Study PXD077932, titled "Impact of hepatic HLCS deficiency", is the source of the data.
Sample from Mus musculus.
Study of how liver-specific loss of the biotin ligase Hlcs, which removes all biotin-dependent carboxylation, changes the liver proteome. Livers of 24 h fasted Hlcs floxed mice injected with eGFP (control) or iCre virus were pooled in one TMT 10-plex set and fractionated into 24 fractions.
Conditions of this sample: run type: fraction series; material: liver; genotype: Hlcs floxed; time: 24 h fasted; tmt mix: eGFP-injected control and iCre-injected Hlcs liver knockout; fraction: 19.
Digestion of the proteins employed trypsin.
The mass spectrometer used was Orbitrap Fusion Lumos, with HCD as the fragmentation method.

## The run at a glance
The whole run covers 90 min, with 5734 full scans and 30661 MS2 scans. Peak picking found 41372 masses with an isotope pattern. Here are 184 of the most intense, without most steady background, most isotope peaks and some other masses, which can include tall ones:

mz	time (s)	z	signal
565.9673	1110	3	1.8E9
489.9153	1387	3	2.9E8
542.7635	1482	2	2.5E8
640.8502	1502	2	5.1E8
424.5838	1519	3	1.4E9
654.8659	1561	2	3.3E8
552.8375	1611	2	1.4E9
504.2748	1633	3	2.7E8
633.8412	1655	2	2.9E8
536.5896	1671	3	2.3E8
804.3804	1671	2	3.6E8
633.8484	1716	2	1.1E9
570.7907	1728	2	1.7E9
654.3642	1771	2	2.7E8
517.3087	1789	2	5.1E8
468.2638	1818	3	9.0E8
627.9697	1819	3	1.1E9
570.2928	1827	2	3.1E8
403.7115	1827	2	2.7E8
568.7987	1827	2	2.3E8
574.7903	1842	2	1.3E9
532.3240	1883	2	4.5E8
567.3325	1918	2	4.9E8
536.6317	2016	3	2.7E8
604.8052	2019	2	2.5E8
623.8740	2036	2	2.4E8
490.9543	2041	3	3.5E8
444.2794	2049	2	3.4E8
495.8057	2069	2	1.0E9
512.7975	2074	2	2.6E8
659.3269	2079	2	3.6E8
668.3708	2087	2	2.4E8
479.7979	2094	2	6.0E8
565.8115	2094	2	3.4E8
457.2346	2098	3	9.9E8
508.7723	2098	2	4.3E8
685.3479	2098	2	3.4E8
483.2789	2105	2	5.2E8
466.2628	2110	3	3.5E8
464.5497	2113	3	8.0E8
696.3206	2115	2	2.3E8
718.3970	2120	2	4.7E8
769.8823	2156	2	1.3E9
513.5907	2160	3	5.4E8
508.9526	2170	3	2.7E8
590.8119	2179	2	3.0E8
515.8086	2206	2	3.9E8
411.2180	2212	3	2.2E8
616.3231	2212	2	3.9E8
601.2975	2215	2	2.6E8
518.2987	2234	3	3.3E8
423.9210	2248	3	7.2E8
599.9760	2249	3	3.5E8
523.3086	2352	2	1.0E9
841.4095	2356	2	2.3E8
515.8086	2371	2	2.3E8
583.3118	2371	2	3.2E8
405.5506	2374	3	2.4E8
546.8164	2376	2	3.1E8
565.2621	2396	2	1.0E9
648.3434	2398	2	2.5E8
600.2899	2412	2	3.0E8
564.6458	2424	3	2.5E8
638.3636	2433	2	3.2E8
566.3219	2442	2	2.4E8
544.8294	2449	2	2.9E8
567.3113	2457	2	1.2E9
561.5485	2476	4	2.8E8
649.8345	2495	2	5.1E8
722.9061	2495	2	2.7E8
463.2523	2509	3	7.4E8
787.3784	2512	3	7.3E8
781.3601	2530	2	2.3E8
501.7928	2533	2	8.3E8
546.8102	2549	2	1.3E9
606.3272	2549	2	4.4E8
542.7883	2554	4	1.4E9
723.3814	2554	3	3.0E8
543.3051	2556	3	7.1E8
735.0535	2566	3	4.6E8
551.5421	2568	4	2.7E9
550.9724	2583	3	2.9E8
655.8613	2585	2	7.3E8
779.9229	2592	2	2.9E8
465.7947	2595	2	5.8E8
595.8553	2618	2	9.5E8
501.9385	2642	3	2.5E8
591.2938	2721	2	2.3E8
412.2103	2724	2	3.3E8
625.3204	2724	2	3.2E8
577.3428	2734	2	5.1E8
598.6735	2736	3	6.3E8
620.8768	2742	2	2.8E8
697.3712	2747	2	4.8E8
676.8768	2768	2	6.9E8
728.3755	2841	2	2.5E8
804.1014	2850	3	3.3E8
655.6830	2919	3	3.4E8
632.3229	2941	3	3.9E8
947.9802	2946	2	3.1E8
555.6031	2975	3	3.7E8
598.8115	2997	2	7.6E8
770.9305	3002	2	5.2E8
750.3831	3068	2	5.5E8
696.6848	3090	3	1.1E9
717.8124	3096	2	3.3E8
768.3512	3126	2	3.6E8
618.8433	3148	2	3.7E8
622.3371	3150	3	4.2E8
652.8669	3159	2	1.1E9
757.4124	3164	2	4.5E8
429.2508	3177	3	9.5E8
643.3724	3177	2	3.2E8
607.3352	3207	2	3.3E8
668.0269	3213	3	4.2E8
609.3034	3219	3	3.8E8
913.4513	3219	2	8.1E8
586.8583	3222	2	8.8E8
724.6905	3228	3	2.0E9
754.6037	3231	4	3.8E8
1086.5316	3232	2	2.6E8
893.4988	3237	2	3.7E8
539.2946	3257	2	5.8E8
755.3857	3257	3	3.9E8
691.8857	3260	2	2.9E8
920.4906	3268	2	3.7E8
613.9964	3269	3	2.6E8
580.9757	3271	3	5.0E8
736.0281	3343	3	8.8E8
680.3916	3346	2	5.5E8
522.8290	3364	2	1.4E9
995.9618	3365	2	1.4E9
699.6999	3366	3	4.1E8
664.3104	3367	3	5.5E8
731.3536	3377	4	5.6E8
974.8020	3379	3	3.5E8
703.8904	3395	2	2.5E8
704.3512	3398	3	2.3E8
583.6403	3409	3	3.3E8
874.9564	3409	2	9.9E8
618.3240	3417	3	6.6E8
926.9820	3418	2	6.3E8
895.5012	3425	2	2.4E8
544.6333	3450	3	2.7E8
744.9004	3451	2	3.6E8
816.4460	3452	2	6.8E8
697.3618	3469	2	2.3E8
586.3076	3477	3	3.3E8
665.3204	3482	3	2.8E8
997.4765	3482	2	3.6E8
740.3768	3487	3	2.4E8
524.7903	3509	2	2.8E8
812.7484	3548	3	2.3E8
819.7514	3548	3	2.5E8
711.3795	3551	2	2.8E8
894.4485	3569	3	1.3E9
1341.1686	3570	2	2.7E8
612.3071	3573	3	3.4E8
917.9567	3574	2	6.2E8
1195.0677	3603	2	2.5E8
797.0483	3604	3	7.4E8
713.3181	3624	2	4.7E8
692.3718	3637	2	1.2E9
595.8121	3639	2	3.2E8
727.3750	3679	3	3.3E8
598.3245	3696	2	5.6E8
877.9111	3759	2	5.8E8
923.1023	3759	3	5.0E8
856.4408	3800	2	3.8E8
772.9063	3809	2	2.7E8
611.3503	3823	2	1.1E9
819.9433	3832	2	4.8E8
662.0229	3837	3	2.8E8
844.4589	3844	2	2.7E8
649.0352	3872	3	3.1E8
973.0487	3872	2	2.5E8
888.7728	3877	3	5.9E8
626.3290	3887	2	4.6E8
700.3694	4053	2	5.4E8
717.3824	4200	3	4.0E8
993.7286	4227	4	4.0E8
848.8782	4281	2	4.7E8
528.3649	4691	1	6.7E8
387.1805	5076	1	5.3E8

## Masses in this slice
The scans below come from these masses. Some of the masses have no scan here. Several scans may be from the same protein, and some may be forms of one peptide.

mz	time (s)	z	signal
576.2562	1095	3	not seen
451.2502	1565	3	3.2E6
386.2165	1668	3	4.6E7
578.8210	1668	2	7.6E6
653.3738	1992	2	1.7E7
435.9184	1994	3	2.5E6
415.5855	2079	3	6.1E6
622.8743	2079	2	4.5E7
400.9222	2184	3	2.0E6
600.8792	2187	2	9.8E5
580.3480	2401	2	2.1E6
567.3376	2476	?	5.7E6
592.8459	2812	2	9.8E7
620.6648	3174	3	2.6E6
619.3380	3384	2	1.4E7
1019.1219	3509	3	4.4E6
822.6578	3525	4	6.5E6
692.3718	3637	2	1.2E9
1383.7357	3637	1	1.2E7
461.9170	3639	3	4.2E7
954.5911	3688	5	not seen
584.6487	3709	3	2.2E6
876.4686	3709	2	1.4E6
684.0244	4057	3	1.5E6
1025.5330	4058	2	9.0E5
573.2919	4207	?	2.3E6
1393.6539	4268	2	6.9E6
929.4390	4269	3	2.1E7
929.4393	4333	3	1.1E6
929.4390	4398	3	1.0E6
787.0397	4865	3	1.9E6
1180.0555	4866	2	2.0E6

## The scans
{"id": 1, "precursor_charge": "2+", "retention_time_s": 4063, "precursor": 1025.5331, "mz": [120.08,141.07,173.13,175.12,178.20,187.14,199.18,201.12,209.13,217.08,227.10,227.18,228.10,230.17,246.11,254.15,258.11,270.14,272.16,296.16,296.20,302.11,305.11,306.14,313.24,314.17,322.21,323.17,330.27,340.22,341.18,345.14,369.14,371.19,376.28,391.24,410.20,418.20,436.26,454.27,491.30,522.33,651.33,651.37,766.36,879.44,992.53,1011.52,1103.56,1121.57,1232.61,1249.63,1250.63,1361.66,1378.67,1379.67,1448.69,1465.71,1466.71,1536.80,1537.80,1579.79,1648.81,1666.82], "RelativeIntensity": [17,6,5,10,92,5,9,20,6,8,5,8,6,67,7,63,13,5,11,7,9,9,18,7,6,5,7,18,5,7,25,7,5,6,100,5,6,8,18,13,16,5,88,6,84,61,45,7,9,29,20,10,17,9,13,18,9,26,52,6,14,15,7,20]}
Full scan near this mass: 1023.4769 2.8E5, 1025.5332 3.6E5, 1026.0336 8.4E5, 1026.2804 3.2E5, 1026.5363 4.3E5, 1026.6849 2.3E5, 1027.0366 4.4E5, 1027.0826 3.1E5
Call: GTLLSLSEQELLDC(+57.02)DK(+229.16) (confidence 0.99)
Fragment annotation:
376.28	y1
491.30	y2
651.33	y3
766.36	y4
879.44	y5
992.53	y6
1121.57	y7
1249.63	y8
1378.67	y9
1465.71	y10
272.16	b3
1103.56	y7-H2O
1232.61	y8-NH3
141.07	b2-H2O
254.15	b3-H2O
454.27	b5-H2O
173.13	internal LS-CO
199.18	internal LL-CO
201.12	internal LS
217.08	internal SE
227.18	internal LL
258.11	internal EQ
345.14	internal SEQ
371.19	internal QEL
230.17	tag ion
1379.67	y9 isotope

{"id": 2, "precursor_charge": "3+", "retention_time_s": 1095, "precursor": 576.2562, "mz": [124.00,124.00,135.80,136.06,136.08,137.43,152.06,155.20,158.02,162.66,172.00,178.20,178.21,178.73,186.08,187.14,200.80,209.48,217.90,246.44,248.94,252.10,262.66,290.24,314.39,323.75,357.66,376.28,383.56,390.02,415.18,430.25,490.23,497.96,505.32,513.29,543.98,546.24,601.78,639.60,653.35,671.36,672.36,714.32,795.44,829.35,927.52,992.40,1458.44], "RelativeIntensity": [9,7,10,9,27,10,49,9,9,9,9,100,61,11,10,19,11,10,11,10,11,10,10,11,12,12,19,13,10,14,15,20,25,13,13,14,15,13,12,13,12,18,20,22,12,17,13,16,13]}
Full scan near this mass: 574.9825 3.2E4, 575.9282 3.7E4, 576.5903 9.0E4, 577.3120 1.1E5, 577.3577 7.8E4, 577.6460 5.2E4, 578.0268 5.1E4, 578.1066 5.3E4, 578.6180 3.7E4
Call: unassigned

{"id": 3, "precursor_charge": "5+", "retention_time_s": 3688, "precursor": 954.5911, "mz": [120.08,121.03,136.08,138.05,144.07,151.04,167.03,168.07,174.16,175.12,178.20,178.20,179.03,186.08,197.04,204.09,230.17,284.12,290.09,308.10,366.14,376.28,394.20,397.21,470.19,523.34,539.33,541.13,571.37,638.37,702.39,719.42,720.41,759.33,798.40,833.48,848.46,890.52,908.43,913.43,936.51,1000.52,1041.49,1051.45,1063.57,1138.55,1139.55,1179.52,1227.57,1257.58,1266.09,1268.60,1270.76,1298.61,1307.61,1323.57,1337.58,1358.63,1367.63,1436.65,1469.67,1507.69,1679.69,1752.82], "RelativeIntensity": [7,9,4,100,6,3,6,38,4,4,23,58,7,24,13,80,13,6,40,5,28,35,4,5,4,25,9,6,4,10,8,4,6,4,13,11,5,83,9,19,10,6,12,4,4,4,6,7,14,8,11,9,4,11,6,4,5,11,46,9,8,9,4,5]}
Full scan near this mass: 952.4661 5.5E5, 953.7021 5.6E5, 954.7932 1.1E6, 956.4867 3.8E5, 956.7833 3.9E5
Call: (+229.16)-EGN(+2236.76)C(+57.02)SAQSGLAWQDC(+57.02)DFK(+229.16) as its M+1 isotope (confidence 0.90)
Fragment annotation:
376.28	y1
523.34	y2
638.37	y3
798.40	y4
913.43	y5
1041.49	y6
1227.57	y7
1298.61	y8
759.33	b5-H2O
138.05	oxonium HexNAc fragment
144.07	oxonium HexNAc fragment
168.07	oxonium HexNAc-2H2O
186.08	oxonium HexNAc-H2O
204.09	oxonium HexNAc
290.09	oxonium NeuGc-H2O
308.10	oxonium NeuGc
366.14	oxonium HexHexNAc
1266.09	Y0²⁺
1367.63	Y1²⁺
120.08	imm(F)
230.17	tag ion

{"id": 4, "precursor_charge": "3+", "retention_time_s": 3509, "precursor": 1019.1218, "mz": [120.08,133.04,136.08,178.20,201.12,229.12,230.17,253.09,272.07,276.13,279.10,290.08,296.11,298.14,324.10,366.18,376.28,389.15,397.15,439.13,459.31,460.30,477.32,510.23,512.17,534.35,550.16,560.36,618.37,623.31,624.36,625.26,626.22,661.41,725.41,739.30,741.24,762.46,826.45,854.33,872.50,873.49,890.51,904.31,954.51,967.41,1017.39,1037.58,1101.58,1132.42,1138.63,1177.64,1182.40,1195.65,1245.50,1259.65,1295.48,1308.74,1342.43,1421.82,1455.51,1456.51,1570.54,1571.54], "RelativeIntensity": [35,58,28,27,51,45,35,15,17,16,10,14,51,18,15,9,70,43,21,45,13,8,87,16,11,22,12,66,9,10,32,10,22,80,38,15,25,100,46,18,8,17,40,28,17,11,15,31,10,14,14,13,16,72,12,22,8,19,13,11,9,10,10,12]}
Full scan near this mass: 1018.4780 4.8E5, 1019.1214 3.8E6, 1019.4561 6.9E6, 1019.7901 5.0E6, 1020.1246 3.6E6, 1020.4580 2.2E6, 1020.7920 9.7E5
Call: VEC(+57.02)YDYDNDGSHDLIGTFQTTM(+15.99)TK(+229.16) (confidence 0.99)
Fragment annotation:
376.28	y1
477.32	y2
624.36	y3
725.41	y4
826.45	y5
954.51	y6
1101.58	y7
1259.65	y9
229.12	b2
389.15	b3
1455.51	b12
1570.54	b13
459.31	y2-H2O
460.30	y2-NH3
560.36	y3-CH4SO
661.41	y4-CH4SO
762.46	y5-CH4SO
890.51	y6-CH4SO
1037.58	y7-CH4SO
1138.63	y8-CH4SO
1195.65	y9-CH4SO
1308.74	y10-CH4SO
1421.82	y11-CH4SO
201.12	a2
366.18	internal HDL
397.15	internal DGSH
439.13	internal C(+57.02)YD
120.08	imm(F)
133.04	imm(C(cam))
136.08	imm(Y)
230.17	tag ion
1456.51	b12 isotope
1571.54	b13 isotope

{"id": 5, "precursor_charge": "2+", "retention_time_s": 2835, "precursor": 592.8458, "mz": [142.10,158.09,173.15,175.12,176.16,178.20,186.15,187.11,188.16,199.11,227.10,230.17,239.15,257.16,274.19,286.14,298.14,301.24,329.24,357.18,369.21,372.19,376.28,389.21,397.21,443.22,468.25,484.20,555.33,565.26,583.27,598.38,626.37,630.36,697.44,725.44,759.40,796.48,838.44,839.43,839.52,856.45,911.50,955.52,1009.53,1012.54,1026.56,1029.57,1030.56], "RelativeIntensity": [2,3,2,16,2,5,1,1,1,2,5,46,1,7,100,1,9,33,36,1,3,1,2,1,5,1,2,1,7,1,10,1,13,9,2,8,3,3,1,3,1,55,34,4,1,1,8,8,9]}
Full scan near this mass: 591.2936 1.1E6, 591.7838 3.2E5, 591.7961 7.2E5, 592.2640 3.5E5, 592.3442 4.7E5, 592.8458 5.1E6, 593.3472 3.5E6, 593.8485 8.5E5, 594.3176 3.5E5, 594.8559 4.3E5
Call: (+229.16)-VPEAVADVR (confidence 0.99)
Fragment annotation:
175.12	y1
274.19	y2
389.21	y3
630.36	y6
759.40	y7
856.45	y8
329.24	b1
555.33	b3
626.37	b4
725.44	b5
796.48	b6
911.50	b7
158.09	y1-NH3
257.16	y2-NH3
372.19	y3-NH3
443.22	y4-NH3
838.44	y8-H2O
839.43	y8-NH3
301.24	a1
598.38	a4
697.44	a5
199.11	internal PE-CO
227.10	internal PE
286.14	internal VAD
298.14	internal PEA
357.18	internal AVAD
397.21	internal PEAV
468.25	internal PEAVA
583.27	internal PEAVAD
230.17	tag ion

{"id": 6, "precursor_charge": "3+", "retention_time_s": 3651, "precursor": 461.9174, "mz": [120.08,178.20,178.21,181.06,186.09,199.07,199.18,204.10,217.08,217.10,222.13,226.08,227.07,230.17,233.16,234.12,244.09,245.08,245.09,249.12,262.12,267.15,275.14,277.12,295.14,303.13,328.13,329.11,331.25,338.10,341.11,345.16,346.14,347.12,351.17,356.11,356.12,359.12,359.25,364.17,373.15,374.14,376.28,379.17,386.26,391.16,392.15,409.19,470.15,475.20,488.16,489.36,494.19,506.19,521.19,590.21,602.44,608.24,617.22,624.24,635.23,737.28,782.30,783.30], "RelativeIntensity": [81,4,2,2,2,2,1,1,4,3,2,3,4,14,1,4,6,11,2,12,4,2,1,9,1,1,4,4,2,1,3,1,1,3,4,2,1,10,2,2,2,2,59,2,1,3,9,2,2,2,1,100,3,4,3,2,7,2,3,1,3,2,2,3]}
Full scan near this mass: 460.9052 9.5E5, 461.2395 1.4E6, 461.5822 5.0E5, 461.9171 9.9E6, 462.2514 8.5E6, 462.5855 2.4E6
Call: FEDENFILK(+229.16) (confidence 0.99)
Fragment annotation:
376.28	y1
489.36	y2
602.44	y3
277.12	b2
392.15	b3
521.19	b4
635.23	b5
782.30	b6
359.25	y1-NH3
374.14	b3-H2O
617.22	b5-H2O
249.12	a2
217.08	internal ED-CO
226.08	internal EN-H2O
227.07	internal ED-H2O
234.12	internal NF-CO
244.09	internal EN
245.08	internal ED
262.12	internal NF
341.11	internal DEN-H2O
359.12	internal DEN
373.15	internal ENF-H2O
391.16	internal ENF
488.16	internal EDEN
506.19	internal DENF
120.08	imm(F)
230.17	tag ion

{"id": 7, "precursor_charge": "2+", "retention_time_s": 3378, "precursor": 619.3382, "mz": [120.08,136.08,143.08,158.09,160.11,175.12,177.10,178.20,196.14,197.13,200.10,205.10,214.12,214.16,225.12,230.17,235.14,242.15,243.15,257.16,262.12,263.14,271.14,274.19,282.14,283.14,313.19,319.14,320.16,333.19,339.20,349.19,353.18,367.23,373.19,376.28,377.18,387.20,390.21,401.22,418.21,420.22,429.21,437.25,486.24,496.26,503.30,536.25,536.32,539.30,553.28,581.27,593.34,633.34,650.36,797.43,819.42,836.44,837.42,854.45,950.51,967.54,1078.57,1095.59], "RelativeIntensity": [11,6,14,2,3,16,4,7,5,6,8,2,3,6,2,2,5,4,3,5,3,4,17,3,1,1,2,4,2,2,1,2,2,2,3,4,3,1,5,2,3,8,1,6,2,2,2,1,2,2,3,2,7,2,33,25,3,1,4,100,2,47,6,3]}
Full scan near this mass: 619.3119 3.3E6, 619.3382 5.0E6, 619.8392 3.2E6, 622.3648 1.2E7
Call: AAQLGFGGVYVR (confidence 0.99)
Fragment annotation:
175.12	y1
274.19	y2
437.25	y3
536.32	y4
593.34	y5
650.36	y6
797.43	y7
854.45	y8
967.54	y9
1095.59	y10
143.08	b2
271.14	b3
158.09	y1-NH3
257.16	y2-NH3
420.22	y3-NH3
633.34	y6-NH3
837.42	y8-NH3
950.51	y9-NH3
1078.57	y10-NH3
243.15	a3
177.10	internal GF-CO
200.10	internal AQ
205.10	internal GF
214.12	internal GGV
214.16	internal QL-CO
235.14	internal VY-CO
242.15	internal QL
262.12	internal GFG
263.14	internal VY
313.19	internal AQL
319.14	internal GFGG
320.16	internal GVY
377.18	internal GGVY
120.08	imm(F)
136.08	imm(Y)

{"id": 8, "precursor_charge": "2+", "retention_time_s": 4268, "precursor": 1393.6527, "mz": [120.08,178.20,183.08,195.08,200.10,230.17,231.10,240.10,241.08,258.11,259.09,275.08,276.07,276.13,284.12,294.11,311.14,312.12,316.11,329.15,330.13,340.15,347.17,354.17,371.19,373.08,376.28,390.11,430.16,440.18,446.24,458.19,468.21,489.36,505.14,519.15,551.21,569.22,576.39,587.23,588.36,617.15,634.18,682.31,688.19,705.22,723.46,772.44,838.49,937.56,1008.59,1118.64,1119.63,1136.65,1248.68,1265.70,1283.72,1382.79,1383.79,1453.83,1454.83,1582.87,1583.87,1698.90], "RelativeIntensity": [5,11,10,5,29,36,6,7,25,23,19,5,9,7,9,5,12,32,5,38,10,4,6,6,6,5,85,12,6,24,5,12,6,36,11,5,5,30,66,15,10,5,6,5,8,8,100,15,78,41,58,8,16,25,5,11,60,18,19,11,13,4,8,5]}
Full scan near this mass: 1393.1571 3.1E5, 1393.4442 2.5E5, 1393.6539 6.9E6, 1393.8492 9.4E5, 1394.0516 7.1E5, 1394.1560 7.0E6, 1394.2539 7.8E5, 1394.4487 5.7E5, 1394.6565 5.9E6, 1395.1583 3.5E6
Call: EEAQEIDC(+57.02)NDEAVFQAVDFSLK(+229.16) (confidence 0.99)
Fragment annotation:
376.28	y1
489.36	y2
576.39	y3
723.46	y4
838.49	y5
937.56	y6
1008.59	y7
1136.65	y8
1283.72	y9
1382.79	y10
1453.83	y11
1582.87	y12
259.09	b2
330.13	b3
458.19	b4
587.23	b5
1118.64	y8-H2O
1119.63	y8-NH3
1265.70	y9-H2O
241.08	b2-H2O
312.12	b3-H2O
440.18	b4-H2O
569.22	b5-H2O
682.31	b6-H2O
231.10	a2
200.10	internal AQ
240.10	internal QE-H2O
258.11	internal QE
275.08	internal C(+57.02)N
276.07	internal DC(+57.02)
276.13	internal FQ
311.14	internal EAQ-H2O
316.11	internal DEA
329.15	internal EAQ
347.17	internal FQA
371.19	internal QEI
390.11	internal DC(+57.02)N
430.16	internal NDEA
446.24	internal AVFQ
505.14	internal DC(+57.02)ND
519.15	internal C(+57.02)NDE
120.08	imm(F)
230.17	tag ion
1383.79	y10 isotope
1454.83	y11 isotope
1583.87	y12 isotope

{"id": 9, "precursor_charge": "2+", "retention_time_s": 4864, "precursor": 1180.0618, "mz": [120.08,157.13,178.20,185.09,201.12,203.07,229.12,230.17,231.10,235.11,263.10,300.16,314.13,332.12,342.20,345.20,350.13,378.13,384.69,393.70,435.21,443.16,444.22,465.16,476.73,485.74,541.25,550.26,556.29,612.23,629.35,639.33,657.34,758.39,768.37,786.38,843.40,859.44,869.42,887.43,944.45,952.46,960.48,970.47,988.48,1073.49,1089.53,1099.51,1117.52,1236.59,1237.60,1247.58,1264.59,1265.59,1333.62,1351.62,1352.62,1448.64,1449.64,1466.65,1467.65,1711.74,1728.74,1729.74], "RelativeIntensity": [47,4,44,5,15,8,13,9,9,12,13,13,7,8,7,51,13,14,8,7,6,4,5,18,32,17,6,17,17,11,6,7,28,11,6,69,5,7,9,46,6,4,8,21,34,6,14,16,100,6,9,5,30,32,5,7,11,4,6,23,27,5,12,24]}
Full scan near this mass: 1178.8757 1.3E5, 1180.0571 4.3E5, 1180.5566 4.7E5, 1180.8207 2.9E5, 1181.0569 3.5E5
Call: (+229.16)-DPNTETTEFSDFDLLDALS (confidence 0.90)
Fragment annotation:
345.20	b1
556.29	b3
657.34	b4
786.38	b5
887.43	b6
988.48	b7
1117.52	b8
1264.59	b9
1351.62	b10
1466.65	b11
1728.74	b13
201.12	y2-H2O
639.33	b4-H2O
768.37	b5-H2O
869.42	b6-H2O
970.47	b7-H2O
1099.51	b8-H2O
1333.62	b10-H2O
1448.64	b11-H2O
629.35	a4
758.39	a5
859.44	a6
960.48	a7
1089.53	a8
1236.59	a9
203.07	internal SD
229.12	internal DL
231.10	internal TE
235.11	internal FS
263.10	internal DF
300.16	internal LDA
332.12	internal FSD-H2O
342.20	internal DLL
350.13	internal FSD
378.13	internal DFD
465.16	internal SDFD
120.08	imm(F)
230.17	tag ion
1237.60	a9 isotope
1265.59	b9 isotope
1352.62	b10 isotope
1449.64	b11-H2O isotope
1467.65	b11 isotope

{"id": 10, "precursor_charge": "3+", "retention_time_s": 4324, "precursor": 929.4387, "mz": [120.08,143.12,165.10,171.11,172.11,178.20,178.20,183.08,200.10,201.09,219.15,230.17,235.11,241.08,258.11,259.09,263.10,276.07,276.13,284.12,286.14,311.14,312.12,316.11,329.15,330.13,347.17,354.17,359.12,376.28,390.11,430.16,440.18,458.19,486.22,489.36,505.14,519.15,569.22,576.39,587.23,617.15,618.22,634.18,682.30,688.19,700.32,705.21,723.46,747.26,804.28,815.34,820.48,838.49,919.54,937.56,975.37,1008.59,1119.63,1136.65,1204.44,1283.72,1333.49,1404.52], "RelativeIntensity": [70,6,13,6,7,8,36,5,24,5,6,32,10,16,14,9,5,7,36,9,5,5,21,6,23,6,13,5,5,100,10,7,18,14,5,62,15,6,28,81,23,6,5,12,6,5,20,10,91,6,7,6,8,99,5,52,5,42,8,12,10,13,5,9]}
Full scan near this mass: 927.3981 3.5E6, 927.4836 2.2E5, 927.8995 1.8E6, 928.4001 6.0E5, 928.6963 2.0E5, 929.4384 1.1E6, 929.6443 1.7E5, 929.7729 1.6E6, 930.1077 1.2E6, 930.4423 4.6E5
The same neutral mass as scan 8, at another charge. The peaks in common include scan 8's y2, y3, y4, y5, y6, y7, y8 and y9.
Call: EEAQEIDC(+57.02)NDEAVFQAVDFSLK(+229.16) (confidence 0.99)
Fragment annotation:
376.28	y1
489.36	y2
576.39	y3
723.46	y4
838.49	y5
937.56	y6
1008.59	y7
1136.65	y8
1283.72	y9
259.09	b2
330.13	b3
458.19	b4
587.23	b5
700.32	b6
815.34	b7
975.37	b8
1204.44	b10
1333.49	b11
1404.52	b12
820.48	y5-H2O
919.54	y6-H2O
1119.63	y8-NH3
241.08	b2-H2O
312.12	b3-H2O
440.18	b4-H2O
569.22	b5-H2O
682.30	b6-H2O
143.12	internal AV-CO
171.11	internal AV
172.11	internal AQ-CO
183.08	internal EA-H2O
200.10	internal AQ
201.09	internal EA
235.11	internal FS
258.11	internal QE
263.10	internal DF
276.07	internal DC(+57.02)
276.13	internal FQ
286.14	internal AVD
311.14	internal EAQ-H2O
316.11	internal DEA
329.15	internal EAQ
347.17	internal FQA
359.12	internal NDE
390.11	internal DC(+57.02)N
430.16	internal NDEA
486.22	internal QEID
505.14	internal DC(+57.02)ND
519.15	internal C(+57.02)NDE
120.08	imm(F)
230.17	tag ion

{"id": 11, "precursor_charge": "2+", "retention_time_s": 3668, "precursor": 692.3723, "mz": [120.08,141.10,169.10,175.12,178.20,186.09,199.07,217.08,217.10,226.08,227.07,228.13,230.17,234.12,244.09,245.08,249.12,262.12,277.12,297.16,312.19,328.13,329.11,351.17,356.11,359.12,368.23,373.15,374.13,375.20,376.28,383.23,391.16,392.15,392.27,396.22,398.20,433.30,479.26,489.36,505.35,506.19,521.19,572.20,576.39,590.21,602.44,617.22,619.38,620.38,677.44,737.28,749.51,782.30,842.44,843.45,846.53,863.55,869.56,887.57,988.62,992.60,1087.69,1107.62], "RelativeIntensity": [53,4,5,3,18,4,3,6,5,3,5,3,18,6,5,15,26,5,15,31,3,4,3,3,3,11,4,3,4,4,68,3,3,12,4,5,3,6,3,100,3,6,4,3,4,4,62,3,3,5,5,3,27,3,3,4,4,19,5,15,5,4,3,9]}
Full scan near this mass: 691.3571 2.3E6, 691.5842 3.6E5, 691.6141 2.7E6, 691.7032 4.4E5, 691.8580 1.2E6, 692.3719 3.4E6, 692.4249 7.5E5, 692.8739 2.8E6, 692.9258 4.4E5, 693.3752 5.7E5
Same neutral mass as scan 6, at another charge and at about the same time. The peaks in common include scan 6's b2, b3, b4, b6, y1, y2 and y3.
Call: FEDENFILK(+229.16) (confidence 0.99)
Fragment annotation:
376.28	y1
489.36	y2
602.44	y3
749.51	y4
863.55	y5
992.60	y6
1107.62	y7
277.12	b2
392.15	b3
521.19	b4
782.30	b6
846.53	y5-NH3
374.13	b3-H2O
617.22	b5-H2O
249.12	a2
217.08	internal ED-CO
226.08	internal EN-H2O
227.07	internal ED-H2O
234.12	internal NF-CO
244.09	internal EN
245.08	internal ED
262.12	internal NF
359.12	internal DEN
373.15	internal ENF-H2O
375.20	internal NFI
391.16	internal ENF
506.19	internal DENF
120.08	imm(F)
230.17	tag ion

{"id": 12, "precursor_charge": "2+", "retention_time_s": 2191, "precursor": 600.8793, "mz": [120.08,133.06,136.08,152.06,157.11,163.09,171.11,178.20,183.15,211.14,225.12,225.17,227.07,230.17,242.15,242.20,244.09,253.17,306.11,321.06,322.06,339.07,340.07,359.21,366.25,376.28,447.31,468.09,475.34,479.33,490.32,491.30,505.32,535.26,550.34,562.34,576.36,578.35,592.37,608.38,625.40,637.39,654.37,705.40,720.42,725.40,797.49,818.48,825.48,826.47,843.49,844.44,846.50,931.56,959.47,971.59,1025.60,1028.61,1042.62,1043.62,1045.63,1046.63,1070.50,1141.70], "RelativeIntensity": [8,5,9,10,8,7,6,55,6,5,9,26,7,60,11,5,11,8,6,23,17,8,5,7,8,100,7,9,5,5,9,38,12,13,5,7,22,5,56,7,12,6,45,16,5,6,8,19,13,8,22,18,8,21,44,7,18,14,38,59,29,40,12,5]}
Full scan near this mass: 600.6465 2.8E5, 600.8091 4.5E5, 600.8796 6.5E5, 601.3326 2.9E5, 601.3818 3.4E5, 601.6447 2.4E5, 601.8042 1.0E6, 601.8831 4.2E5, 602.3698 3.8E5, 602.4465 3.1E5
Call: RIILEAEK(+229.16) (confidence 0.99)
Fragment annotation:
376.28	y1
505.32	y2
576.36	y3
705.40	y4
818.48	y5
931.56	y6
625.40	b5
825.48	b7
253.17	b2-NH3
366.25	b3-NH3
479.33	b4-NH3
608.38	b5-NH3
242.20	a2
797.49	a7
592.37	precursor-NH3²⁺
230.17	tag ion

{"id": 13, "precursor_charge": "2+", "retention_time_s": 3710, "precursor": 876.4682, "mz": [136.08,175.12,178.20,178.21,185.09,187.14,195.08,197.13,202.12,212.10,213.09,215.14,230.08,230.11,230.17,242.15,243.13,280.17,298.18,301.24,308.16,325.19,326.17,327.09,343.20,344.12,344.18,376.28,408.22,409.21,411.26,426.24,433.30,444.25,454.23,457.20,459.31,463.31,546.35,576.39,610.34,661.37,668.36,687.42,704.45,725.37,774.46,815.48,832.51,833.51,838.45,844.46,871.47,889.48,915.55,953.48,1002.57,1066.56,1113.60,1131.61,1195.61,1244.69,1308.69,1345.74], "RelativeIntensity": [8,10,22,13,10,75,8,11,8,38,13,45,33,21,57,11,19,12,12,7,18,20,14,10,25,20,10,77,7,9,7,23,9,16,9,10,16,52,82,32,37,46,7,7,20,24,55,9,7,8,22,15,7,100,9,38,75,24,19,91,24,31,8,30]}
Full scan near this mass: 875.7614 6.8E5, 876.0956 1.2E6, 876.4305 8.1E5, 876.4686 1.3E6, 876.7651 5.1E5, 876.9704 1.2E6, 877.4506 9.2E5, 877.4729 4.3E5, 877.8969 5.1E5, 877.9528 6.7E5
Call: TLQTLEIDLDSM(+15.99)K(+229.16) (confidence 0.98)
Fragment annotation:
376.28	y1
610.34	y3
725.37	y4
838.45	y5
953.48	y6
1066.56	y7
1195.61	y8
1308.69	y9
215.14	b2
343.20	b3
444.25	b4
459.31	y2-CH4SO
546.35	y3-CH4SO
661.37	y4-CH4SO
774.46	y5-CH4SO
889.48	y6-CH4SO
1002.57	y7-CH4SO
1131.61	y8-CH4SO
1244.69	y9-CH4SO
1345.74	y10-CH4SO
197.13	b2-H2O
325.19	b3-H2O
326.17	b3-NH3
426.24	b4-H2O
668.36	b6-H2O
187.14	a2
344.18	internal TLE
230.17	tag ion

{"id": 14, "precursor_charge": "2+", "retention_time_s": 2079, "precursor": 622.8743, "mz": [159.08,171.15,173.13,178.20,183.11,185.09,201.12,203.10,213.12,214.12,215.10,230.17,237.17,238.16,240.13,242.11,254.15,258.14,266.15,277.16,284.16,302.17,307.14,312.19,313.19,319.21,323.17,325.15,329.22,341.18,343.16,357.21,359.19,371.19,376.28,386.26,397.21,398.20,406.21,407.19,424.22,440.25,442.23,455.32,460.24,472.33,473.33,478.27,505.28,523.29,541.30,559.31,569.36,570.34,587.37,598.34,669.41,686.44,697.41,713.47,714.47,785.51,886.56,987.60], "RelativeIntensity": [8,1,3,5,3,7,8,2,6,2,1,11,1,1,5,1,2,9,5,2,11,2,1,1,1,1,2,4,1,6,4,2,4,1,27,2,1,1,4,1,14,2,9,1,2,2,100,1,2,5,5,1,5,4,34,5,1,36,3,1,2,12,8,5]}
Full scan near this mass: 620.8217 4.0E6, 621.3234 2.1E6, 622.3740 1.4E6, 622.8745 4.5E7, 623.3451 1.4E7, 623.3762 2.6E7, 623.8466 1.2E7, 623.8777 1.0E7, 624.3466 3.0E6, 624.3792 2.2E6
Call: SAVTTVVNPK(+229.16) (confidence 0.99)
Fragment annotation:
376.28	y1
473.33	y2
587.37	y3
686.44	y4
785.51	y5
886.56	y6
987.60	y7
159.08	b2
258.14	b3
359.19	b4
460.24	b5
559.31	b6
455.32	y2-H2O
569.36	y3-H2O
570.34	y3-NH3
669.41	y4-NH3
240.13	b3-H2O
341.18	b4-H2O
442.23	b5-H2O
541.30	b6-H2O
173.13	internal VT-CO
183.11	internal VT-H2O
185.09	internal TT-H2O
201.12	internal VT
203.10	internal TT
214.12	internal VN
284.16	internal VTT-H2O
302.17	internal VTT
313.19	internal VVN
230.17	tag ion

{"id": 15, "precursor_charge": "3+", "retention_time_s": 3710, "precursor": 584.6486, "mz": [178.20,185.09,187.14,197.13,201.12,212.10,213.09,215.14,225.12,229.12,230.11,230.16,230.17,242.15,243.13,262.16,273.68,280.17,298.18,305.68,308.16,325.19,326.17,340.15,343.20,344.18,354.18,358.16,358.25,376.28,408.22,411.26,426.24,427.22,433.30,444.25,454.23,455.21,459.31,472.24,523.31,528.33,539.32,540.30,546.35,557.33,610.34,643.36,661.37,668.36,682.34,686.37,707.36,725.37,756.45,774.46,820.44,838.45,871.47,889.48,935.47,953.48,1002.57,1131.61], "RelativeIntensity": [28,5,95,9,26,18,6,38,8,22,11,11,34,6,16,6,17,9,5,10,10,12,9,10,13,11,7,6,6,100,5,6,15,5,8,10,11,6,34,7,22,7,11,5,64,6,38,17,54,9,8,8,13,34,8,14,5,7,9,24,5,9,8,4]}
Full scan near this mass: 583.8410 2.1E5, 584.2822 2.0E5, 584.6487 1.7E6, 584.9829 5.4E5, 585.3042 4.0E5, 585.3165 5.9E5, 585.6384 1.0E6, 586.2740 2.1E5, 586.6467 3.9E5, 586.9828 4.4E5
The same neutral mass as scan 13, in a different charge state and at about the same time. The peaks in common include scan 13's b2, b3, b4, y1, y3, y4, y5 and y6.
Call: TLQTLEIDLDSM(+15.99)K(+229.16) (confidence 0.99)
Fragment annotation:
376.28	y1
523.31	y2
262.16	y2²⁺
610.34	y3
305.68	y3²⁺
725.37	y4
838.45	y5
953.48	y6
215.14	b2
343.20	b3
444.25	b4
557.33	b5
686.37	b6
459.31	y2-CH4SO
230.16	y2-CH4SO²⁺
546.35	y3-CH4SO
273.68	y3-CH4SO²⁺
661.37	y4-CH4SO
707.36	y4-H2O
354.18	y4-H2O²⁺
774.46	y5-CH4SO
820.44	y5-H2O
889.48	y6-CH4SO
935.47	y6-H2O
1002.57	y7-CH4SO
1131.61	y8-CH4SO
197.13	b2-H2O
325.19	b3-H2O
326.17	b3-NH3
426.24	b4-H2O
427.22	b4-NH3
539.32	b5-H2O
540.30	b5-NH3
668.36	b6-H2O
187.14	a2
201.12	internal ID-CO
212.10	internal QT-H2O
225.12	internal LE-H2O
229.12	internal ID
230.11	internal QT
242.15	internal LQ
243.13	internal LE
340.15	internal EID-H2O
344.18	internal TLE
358.16	internal EID
472.24	internal QTLE
230.17	tag ion

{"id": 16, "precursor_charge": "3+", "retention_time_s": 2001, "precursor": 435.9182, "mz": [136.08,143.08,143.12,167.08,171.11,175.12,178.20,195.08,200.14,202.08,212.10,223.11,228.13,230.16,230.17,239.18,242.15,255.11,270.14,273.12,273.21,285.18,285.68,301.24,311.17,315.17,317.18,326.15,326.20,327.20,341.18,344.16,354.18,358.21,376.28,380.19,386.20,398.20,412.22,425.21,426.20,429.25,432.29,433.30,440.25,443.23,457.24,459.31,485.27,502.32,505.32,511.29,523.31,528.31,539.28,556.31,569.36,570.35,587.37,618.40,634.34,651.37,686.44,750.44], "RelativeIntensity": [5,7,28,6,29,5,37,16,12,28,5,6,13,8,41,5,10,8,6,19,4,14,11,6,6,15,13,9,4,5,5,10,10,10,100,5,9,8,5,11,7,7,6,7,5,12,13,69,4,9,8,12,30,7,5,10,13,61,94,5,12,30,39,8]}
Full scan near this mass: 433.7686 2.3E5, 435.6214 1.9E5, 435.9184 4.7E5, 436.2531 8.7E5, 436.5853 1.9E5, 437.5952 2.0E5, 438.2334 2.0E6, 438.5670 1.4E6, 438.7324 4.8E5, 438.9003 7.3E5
Call: VAASNIVQM(+15.99)K(+229.16) (confidence 0.99)
Fragment annotation:
376.28	y1
523.31	y2
651.37	y3
750.44	y4
171.11	b2
242.15	b3
443.23	b5
556.31	b6
459.31	y2-CH4SO
587.37	y3-CH4SO
634.34	y3-NH3
686.44	y4-CH4SO
311.17	b4-H2O
425.21	b5-H2O
426.20	b5-NH3
539.28	b6-NH3
143.12	a2
528.31	a6
255.11	internal ASN-H2O
273.12	internal ASN
315.17	internal SNI
327.20	internal NIV
344.16	internal AASN
386.20	internal ASNI
230.17	tag ion

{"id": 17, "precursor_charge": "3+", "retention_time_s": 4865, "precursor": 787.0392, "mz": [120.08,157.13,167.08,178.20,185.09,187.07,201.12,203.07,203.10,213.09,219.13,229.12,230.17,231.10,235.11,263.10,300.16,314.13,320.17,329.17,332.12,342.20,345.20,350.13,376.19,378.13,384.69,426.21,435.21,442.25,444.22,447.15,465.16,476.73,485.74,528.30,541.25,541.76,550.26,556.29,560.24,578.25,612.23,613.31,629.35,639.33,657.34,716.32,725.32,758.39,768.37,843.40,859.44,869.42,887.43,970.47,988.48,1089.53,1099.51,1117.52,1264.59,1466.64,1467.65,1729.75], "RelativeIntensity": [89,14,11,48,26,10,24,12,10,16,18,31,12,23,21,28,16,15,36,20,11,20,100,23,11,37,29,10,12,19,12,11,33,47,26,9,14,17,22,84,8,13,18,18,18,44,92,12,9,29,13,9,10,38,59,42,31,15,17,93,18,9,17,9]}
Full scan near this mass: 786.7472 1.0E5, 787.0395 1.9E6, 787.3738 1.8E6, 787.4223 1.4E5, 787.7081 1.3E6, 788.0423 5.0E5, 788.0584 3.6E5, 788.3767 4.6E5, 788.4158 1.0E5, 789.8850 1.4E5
Same neutral mass as scan 9, at another charge and at about the same time. The peaks in common include scan 9's b1, b3, b4, b6, b7, b8, b9 and b11.
Call: (+229.16)-DPNTETTEFSDFDLLDALS (confidence 0.99)
Fragment annotation:
219.13	y2
345.20	b1
442.25	b2
556.29	b3
657.34	b4
887.43	b6
988.48	b7
1117.52	b8
1264.59	b9
1466.64	b11
201.12	y2-H2O
639.33	b4-H2O
768.37	b5-H2O
869.42	b6-H2O
970.47	b7-H2O
1099.51	b8-H2O
528.30	a3
629.35	a4
859.44	a6
1089.53	a8
185.09	internal TT-H2O
187.07	internal DA
203.07	internal SD
203.10	internal TT
213.09	internal TE-H2O
229.12	internal DL
231.10	internal TE
235.11	internal FS
263.10	internal DF
300.16	internal LDA
332.12	internal FSD-H2O
342.20	internal DLL
350.13	internal FSD
376.19	internal FDL
378.13	internal DFD
465.16	internal SDFD
120.08	imm(F)
230.17	tag ion

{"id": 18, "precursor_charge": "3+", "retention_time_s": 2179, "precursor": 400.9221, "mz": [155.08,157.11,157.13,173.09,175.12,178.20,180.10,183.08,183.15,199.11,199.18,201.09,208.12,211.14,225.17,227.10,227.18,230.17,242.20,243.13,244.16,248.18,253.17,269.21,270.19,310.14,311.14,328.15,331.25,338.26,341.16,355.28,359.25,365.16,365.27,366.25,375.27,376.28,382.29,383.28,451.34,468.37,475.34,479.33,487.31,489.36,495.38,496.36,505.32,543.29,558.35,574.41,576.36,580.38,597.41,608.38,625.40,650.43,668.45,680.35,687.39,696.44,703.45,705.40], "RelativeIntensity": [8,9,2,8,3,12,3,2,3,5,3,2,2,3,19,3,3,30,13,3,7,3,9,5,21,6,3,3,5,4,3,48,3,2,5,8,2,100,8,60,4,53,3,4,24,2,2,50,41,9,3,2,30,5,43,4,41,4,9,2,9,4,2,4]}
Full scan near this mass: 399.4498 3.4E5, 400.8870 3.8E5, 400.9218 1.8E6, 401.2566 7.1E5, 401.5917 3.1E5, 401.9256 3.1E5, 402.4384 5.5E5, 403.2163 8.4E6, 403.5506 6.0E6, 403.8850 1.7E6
Same neutral mass as scan 12, in a different charge state and at about the same time. The peaks in common include that scan's b5, y1, y2, y3 and y4.
Call: RIILEAEK(+229.16) (confidence 0.99)
Fragment annotation:
376.28	y1
505.32	y2
253.17	y2²⁺
576.36	y3
705.40	y4
270.19	b2
383.28	b3
496.36	b4
625.40	b5
696.44	b6
359.25	y1-NH3
487.31	y2-H2O
244.16	y2-H2O²⁺
558.35	y3-H2O
687.39	y4-H2O
365.27	b3-H2O
366.25	b3-NH3
479.33	b4-NH3
608.38	b5-NH3
242.20	a2
355.28	a3
468.37	a4
597.41	a5
668.45	a6
173.09	internal EA-CO
183.08	internal EA-H2O
199.18	internal II-CO
201.09	internal EA
227.18	internal II
243.13	internal LE
230.17	tag ion

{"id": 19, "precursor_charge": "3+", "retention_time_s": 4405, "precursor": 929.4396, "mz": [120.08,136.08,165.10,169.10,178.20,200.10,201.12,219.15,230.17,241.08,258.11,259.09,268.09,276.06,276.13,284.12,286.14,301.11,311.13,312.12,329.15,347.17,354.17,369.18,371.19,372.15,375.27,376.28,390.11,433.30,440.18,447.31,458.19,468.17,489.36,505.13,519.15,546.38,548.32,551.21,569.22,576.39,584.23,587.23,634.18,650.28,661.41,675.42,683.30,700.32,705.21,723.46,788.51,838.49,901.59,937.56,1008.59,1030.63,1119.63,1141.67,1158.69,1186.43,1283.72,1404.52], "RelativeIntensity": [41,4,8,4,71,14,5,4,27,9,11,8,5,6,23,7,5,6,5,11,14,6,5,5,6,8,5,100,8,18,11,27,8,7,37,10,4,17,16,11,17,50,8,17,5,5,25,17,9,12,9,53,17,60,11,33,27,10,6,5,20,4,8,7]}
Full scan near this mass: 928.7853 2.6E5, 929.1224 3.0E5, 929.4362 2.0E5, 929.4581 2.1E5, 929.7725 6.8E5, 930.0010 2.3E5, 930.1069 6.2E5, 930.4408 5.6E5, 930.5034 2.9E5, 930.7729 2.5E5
Same precursor as scan 10. The peaks in common include that scan's y1, y2, y3, y4, y5, y6, y7 and y9.
Call: EEAQEIDC(+57.02)NDEAVFQAVDFSLK(+229.16) (confidence 0.99)
Fragment annotation:
376.28	y1
489.36	y2
576.39	y3
723.46	y4
838.49	y5
937.56	y6
1008.59	y7
1283.72	y9
259.09	b2
458.19	b4
587.23	b5
700.32	b6
1404.52	b12
1119.63	y8-NH3
241.08	b2-H2O
312.12	b3-H2O
440.18	b4-H2O
569.22	b5-H2O
1186.43	b10-H2O
200.10	internal AQ
201.12	internal SL
258.11	internal QE
276.06	internal DC(+57.02)
276.13	internal FQ
286.14	internal AVD
311.13	internal EAQ-H2O
329.15	internal EAQ
347.17	internal FQA
371.19	internal QEI
390.11	internal DC(+57.02)N
505.13	internal DC(+57.02)ND
519.15	internal C(+57.02)NDE
120.08	imm(F)
230.17	tag ion

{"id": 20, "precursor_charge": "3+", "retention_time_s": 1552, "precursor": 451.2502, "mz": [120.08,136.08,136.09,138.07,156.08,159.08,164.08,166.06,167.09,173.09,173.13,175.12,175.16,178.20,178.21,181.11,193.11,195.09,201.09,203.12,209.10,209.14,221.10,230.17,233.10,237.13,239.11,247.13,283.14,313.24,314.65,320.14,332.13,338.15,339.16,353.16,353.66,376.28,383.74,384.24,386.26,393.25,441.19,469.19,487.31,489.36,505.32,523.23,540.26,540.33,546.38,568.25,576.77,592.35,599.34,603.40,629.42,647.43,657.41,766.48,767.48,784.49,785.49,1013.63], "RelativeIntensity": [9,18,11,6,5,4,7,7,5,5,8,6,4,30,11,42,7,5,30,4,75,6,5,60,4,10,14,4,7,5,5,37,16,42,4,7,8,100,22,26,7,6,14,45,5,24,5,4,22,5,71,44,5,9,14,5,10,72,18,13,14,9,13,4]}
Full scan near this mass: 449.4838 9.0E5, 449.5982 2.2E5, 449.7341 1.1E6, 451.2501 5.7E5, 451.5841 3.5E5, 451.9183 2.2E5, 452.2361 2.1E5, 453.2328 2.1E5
Call: HAEMVHTGLK(+229.16) (confidence 0.99)
Fragment annotation:
376.28	y1
489.36	y2
546.38	y3
647.43	y4
784.49	y5
209.10	b2
338.15	b3
469.19	b4
568.25	b5
353.16	b6²⁺
629.42	y4-H2O
766.48	y5-H2O
383.74	y5-H2O²⁺
320.14	b3-H2O
181.11	a2
441.19	a4
540.26	a5
159.08	internal TG
173.09	internal AE-CO
201.09	internal AE
209.14	internal VH-CO
221.10	internal HT-H2O
237.13	internal VH
239.11	internal HT
332.13	internal AEM
230.17	tag ion

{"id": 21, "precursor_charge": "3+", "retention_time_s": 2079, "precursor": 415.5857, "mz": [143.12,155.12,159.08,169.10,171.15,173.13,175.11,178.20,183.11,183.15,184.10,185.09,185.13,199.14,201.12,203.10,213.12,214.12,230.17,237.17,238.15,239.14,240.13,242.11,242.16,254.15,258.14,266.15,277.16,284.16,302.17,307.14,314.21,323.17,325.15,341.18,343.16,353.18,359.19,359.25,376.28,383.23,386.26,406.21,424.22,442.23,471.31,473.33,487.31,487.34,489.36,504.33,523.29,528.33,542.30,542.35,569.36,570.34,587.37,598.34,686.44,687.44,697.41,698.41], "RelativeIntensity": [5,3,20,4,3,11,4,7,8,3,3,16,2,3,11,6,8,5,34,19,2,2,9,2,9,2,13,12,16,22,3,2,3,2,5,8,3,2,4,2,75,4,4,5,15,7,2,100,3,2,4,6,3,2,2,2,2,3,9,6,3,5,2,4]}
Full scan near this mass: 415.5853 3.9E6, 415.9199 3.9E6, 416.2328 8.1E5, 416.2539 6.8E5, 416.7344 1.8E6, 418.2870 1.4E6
Same neutral mass as scan 14, at another charge and at about the same time. Shared peaks include scan 14's b2, b3, b4, y1, y2, y3 and y4.
Call: SAVTTVVNPK(+229.16) (confidence 0.99)
Fragment annotation:
376.28	y1
473.33	y2
237.17	y2²⁺
587.37	y3
686.44	y4
159.08	b2
258.14	b3
359.19	b4
359.25	y1-NH3
569.36	y3-H2O
570.34	y3-NH3
240.13	b3-H2O
341.18	b4-H2O
442.23	b5-H2O
171.15	internal VV-CO
173.13	internal VT-CO
175.11	internal TT-CO
183.11	internal VT-H2O
185.09	internal TT-H2O
199.14	internal VV
201.12	internal VT
203.10	internal TT
214.12	internal VN
284.16	internal VTT-H2O
302.17	internal VTT
230.17	tag ion

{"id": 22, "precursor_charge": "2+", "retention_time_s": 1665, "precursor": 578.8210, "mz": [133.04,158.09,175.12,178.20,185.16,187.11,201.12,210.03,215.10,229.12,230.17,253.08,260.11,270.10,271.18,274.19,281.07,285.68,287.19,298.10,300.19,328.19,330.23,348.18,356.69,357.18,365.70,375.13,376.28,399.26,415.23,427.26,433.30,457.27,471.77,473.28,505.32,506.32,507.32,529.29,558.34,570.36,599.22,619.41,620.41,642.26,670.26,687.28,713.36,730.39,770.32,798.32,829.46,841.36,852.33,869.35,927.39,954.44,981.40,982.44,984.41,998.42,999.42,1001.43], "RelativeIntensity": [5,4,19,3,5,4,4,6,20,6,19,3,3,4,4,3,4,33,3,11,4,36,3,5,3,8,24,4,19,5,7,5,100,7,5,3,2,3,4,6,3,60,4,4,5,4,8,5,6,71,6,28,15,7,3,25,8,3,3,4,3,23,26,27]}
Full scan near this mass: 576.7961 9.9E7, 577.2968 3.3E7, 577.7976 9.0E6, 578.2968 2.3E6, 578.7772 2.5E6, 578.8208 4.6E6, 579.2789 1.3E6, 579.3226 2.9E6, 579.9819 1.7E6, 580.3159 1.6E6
Call: VDLVC(+57.02)HGK(+229.16) (confidence 0.99)
Fragment annotation:
376.28	y1
433.30	y2
570.36	y3
730.39	y4
365.70	y4²⁺
829.46	y5
415.23	y5²⁺
471.77	y6²⁺
529.29	y7²⁺
215.10	b2
328.19	b3
427.26	b4
713.36	y4-NH3
357.18	y4-NH3²⁺
187.11	a2
300.19	a3
399.26	a4
201.12	internal DL-CO
229.12	internal DL
260.11	internal VC(+57.02)
270.10	internal C(+57.02)H-CO
298.10	internal C(+57.02)H
133.04	imm(C(cam))
230.17	tag ion

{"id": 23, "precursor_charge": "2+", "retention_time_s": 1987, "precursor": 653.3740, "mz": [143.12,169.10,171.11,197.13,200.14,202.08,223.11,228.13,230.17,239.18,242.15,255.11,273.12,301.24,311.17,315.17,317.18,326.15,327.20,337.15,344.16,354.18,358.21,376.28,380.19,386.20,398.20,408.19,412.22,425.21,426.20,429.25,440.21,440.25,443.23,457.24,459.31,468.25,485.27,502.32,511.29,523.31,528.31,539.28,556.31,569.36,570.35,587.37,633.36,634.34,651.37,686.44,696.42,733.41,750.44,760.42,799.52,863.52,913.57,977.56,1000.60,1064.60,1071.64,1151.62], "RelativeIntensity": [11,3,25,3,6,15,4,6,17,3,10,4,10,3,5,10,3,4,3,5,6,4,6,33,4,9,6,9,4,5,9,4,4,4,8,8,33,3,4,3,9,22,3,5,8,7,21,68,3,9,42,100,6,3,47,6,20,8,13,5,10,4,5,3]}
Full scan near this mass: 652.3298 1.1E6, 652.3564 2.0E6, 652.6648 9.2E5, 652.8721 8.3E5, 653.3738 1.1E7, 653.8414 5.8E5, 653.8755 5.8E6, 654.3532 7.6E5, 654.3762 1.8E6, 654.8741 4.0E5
The same neutral mass as scan 16, in a different charge state and at about the same time. Recurring here: that scan's b2, b3, b5, b6, y1, y2, y3 and y4.
Call: VAASNIVQM(+15.99)K(+229.16) (confidence 0.99)
Fragment annotation:
376.28	y1
523.31	y2
651.37	y3
750.44	y4
863.52	y5
977.56	y6
1064.60	y7
171.11	b2
242.15	b3
443.23	b5
556.31	b6
459.31	y2-CH4SO
587.37	y3-CH4SO
633.36	y3-H2O
634.34	y3-NH3
686.44	y4-CH4SO
733.41	y4-NH3
799.52	y5-CH4SO
913.57	y6-CH4SO
1000.60	y7-CH4SO
1071.64	y8-CH4SO
311.17	b4-H2O
425.21	b5-H2O
426.20	b5-NH3
539.28	b6-NH3
143.12	a2
528.31	a6
255.11	internal ASN-H2O
273.12	internal ASN
315.17	internal SNI
327.20	internal NIV
344.16	internal AASN
386.20	internal ASNI
230.17	tag ion

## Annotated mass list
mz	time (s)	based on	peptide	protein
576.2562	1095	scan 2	not assigned	-
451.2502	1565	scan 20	HAEMVHTGLK(+229.16)	Cap1
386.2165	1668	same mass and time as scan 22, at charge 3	VDLVC(+57.02)HGK(+229.16)	Pcyt2
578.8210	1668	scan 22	VDLVC(+57.02)HGK(+229.16)	Pcyt2
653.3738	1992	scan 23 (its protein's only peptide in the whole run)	VAASNIVQM(+15.99)K(+229.16)	Psmb2 (rests on one peptide)
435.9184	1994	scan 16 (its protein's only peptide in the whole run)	VAASNIVQM(+15.99)K(+229.16)	Psmb2 (rests on one peptide)
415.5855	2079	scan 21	SAVTTVVNPK(+229.16)	Itgb1
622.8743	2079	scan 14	SAVTTVVNPK(+229.16)	Itgb1
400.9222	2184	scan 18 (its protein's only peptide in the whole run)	RIILEAEK(+229.16)	Rheb (rests on one peptide)
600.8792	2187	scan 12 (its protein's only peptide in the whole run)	RIILEAEK(+229.16)	Rheb (rests on one peptide)
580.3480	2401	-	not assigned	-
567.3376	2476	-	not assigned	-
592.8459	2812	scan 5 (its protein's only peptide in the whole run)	(+229.16)-VPEAVADVR	Fdx1 (rests on one peptide)
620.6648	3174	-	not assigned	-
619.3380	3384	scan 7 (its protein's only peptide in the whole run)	AAQLGFGGVYVR	Acad8 (rests on one peptide)
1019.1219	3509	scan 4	VEC(+57.02)YDYDNDGSHDLIGTFQTTM(+15.99)TK(+229.16)	Cpne3
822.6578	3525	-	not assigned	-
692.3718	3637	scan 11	FEDENFILK(+229.16)	Ppia
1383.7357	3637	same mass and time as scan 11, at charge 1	FEDENFILK(+229.16)	Ppia
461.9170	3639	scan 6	FEDENFILK(+229.16)	Ppia
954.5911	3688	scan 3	(+229.16)-EGN(+2236.76)C(+57.02)SAQSGLAWQDC(+57.02)DFK(+229.16) as its M+1 isotope	Kng1
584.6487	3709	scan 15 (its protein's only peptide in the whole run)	TLQTLEIDLDSM(+15.99)K(+229.16)	Krt18 (or a close relative) (rests on one peptide)
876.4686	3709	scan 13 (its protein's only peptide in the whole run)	TLQTLEIDLDSM(+15.99)K(+229.16)	Krt18 (or a close relative) (rests on one peptide)
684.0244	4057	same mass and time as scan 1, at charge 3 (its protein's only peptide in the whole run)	GTLLSLSEQELLDC(+57.02)DK(+229.16)	Ctsf (rests on one peptide)
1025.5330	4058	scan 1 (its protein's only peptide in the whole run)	GTLLSLSEQELLDC(+57.02)DK(+229.16)	Ctsf (rests on one peptide)
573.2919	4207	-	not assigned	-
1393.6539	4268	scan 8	EEAQEIDC(+57.02)NDEAVFQAVDFSLK(+229.16)	Kng1
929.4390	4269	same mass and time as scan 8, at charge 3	EEAQEIDC(+57.02)NDEAVFQAVDFSLK(+229.16)	Kng1
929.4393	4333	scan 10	EEAQEIDC(+57.02)NDEAVFQAVDFSLK(+229.16)	Kng1
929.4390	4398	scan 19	EEAQEIDC(+57.02)NDEAVFQAVDFSLK(+229.16)	Kng1
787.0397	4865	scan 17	(+229.16)-DPNTETTEFSDFDLLDALS	Kng1
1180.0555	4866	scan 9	(+229.16)-DPNTETTEFSDFDLLDALS	Kng1

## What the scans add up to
- Scans 3, 8, 9, 10, 17 and 19: 3 peptides of Kininogen-1 (Kng1, O08677). These scans cover residues 21-42, 80-97 and 643-661 of its 661 residues.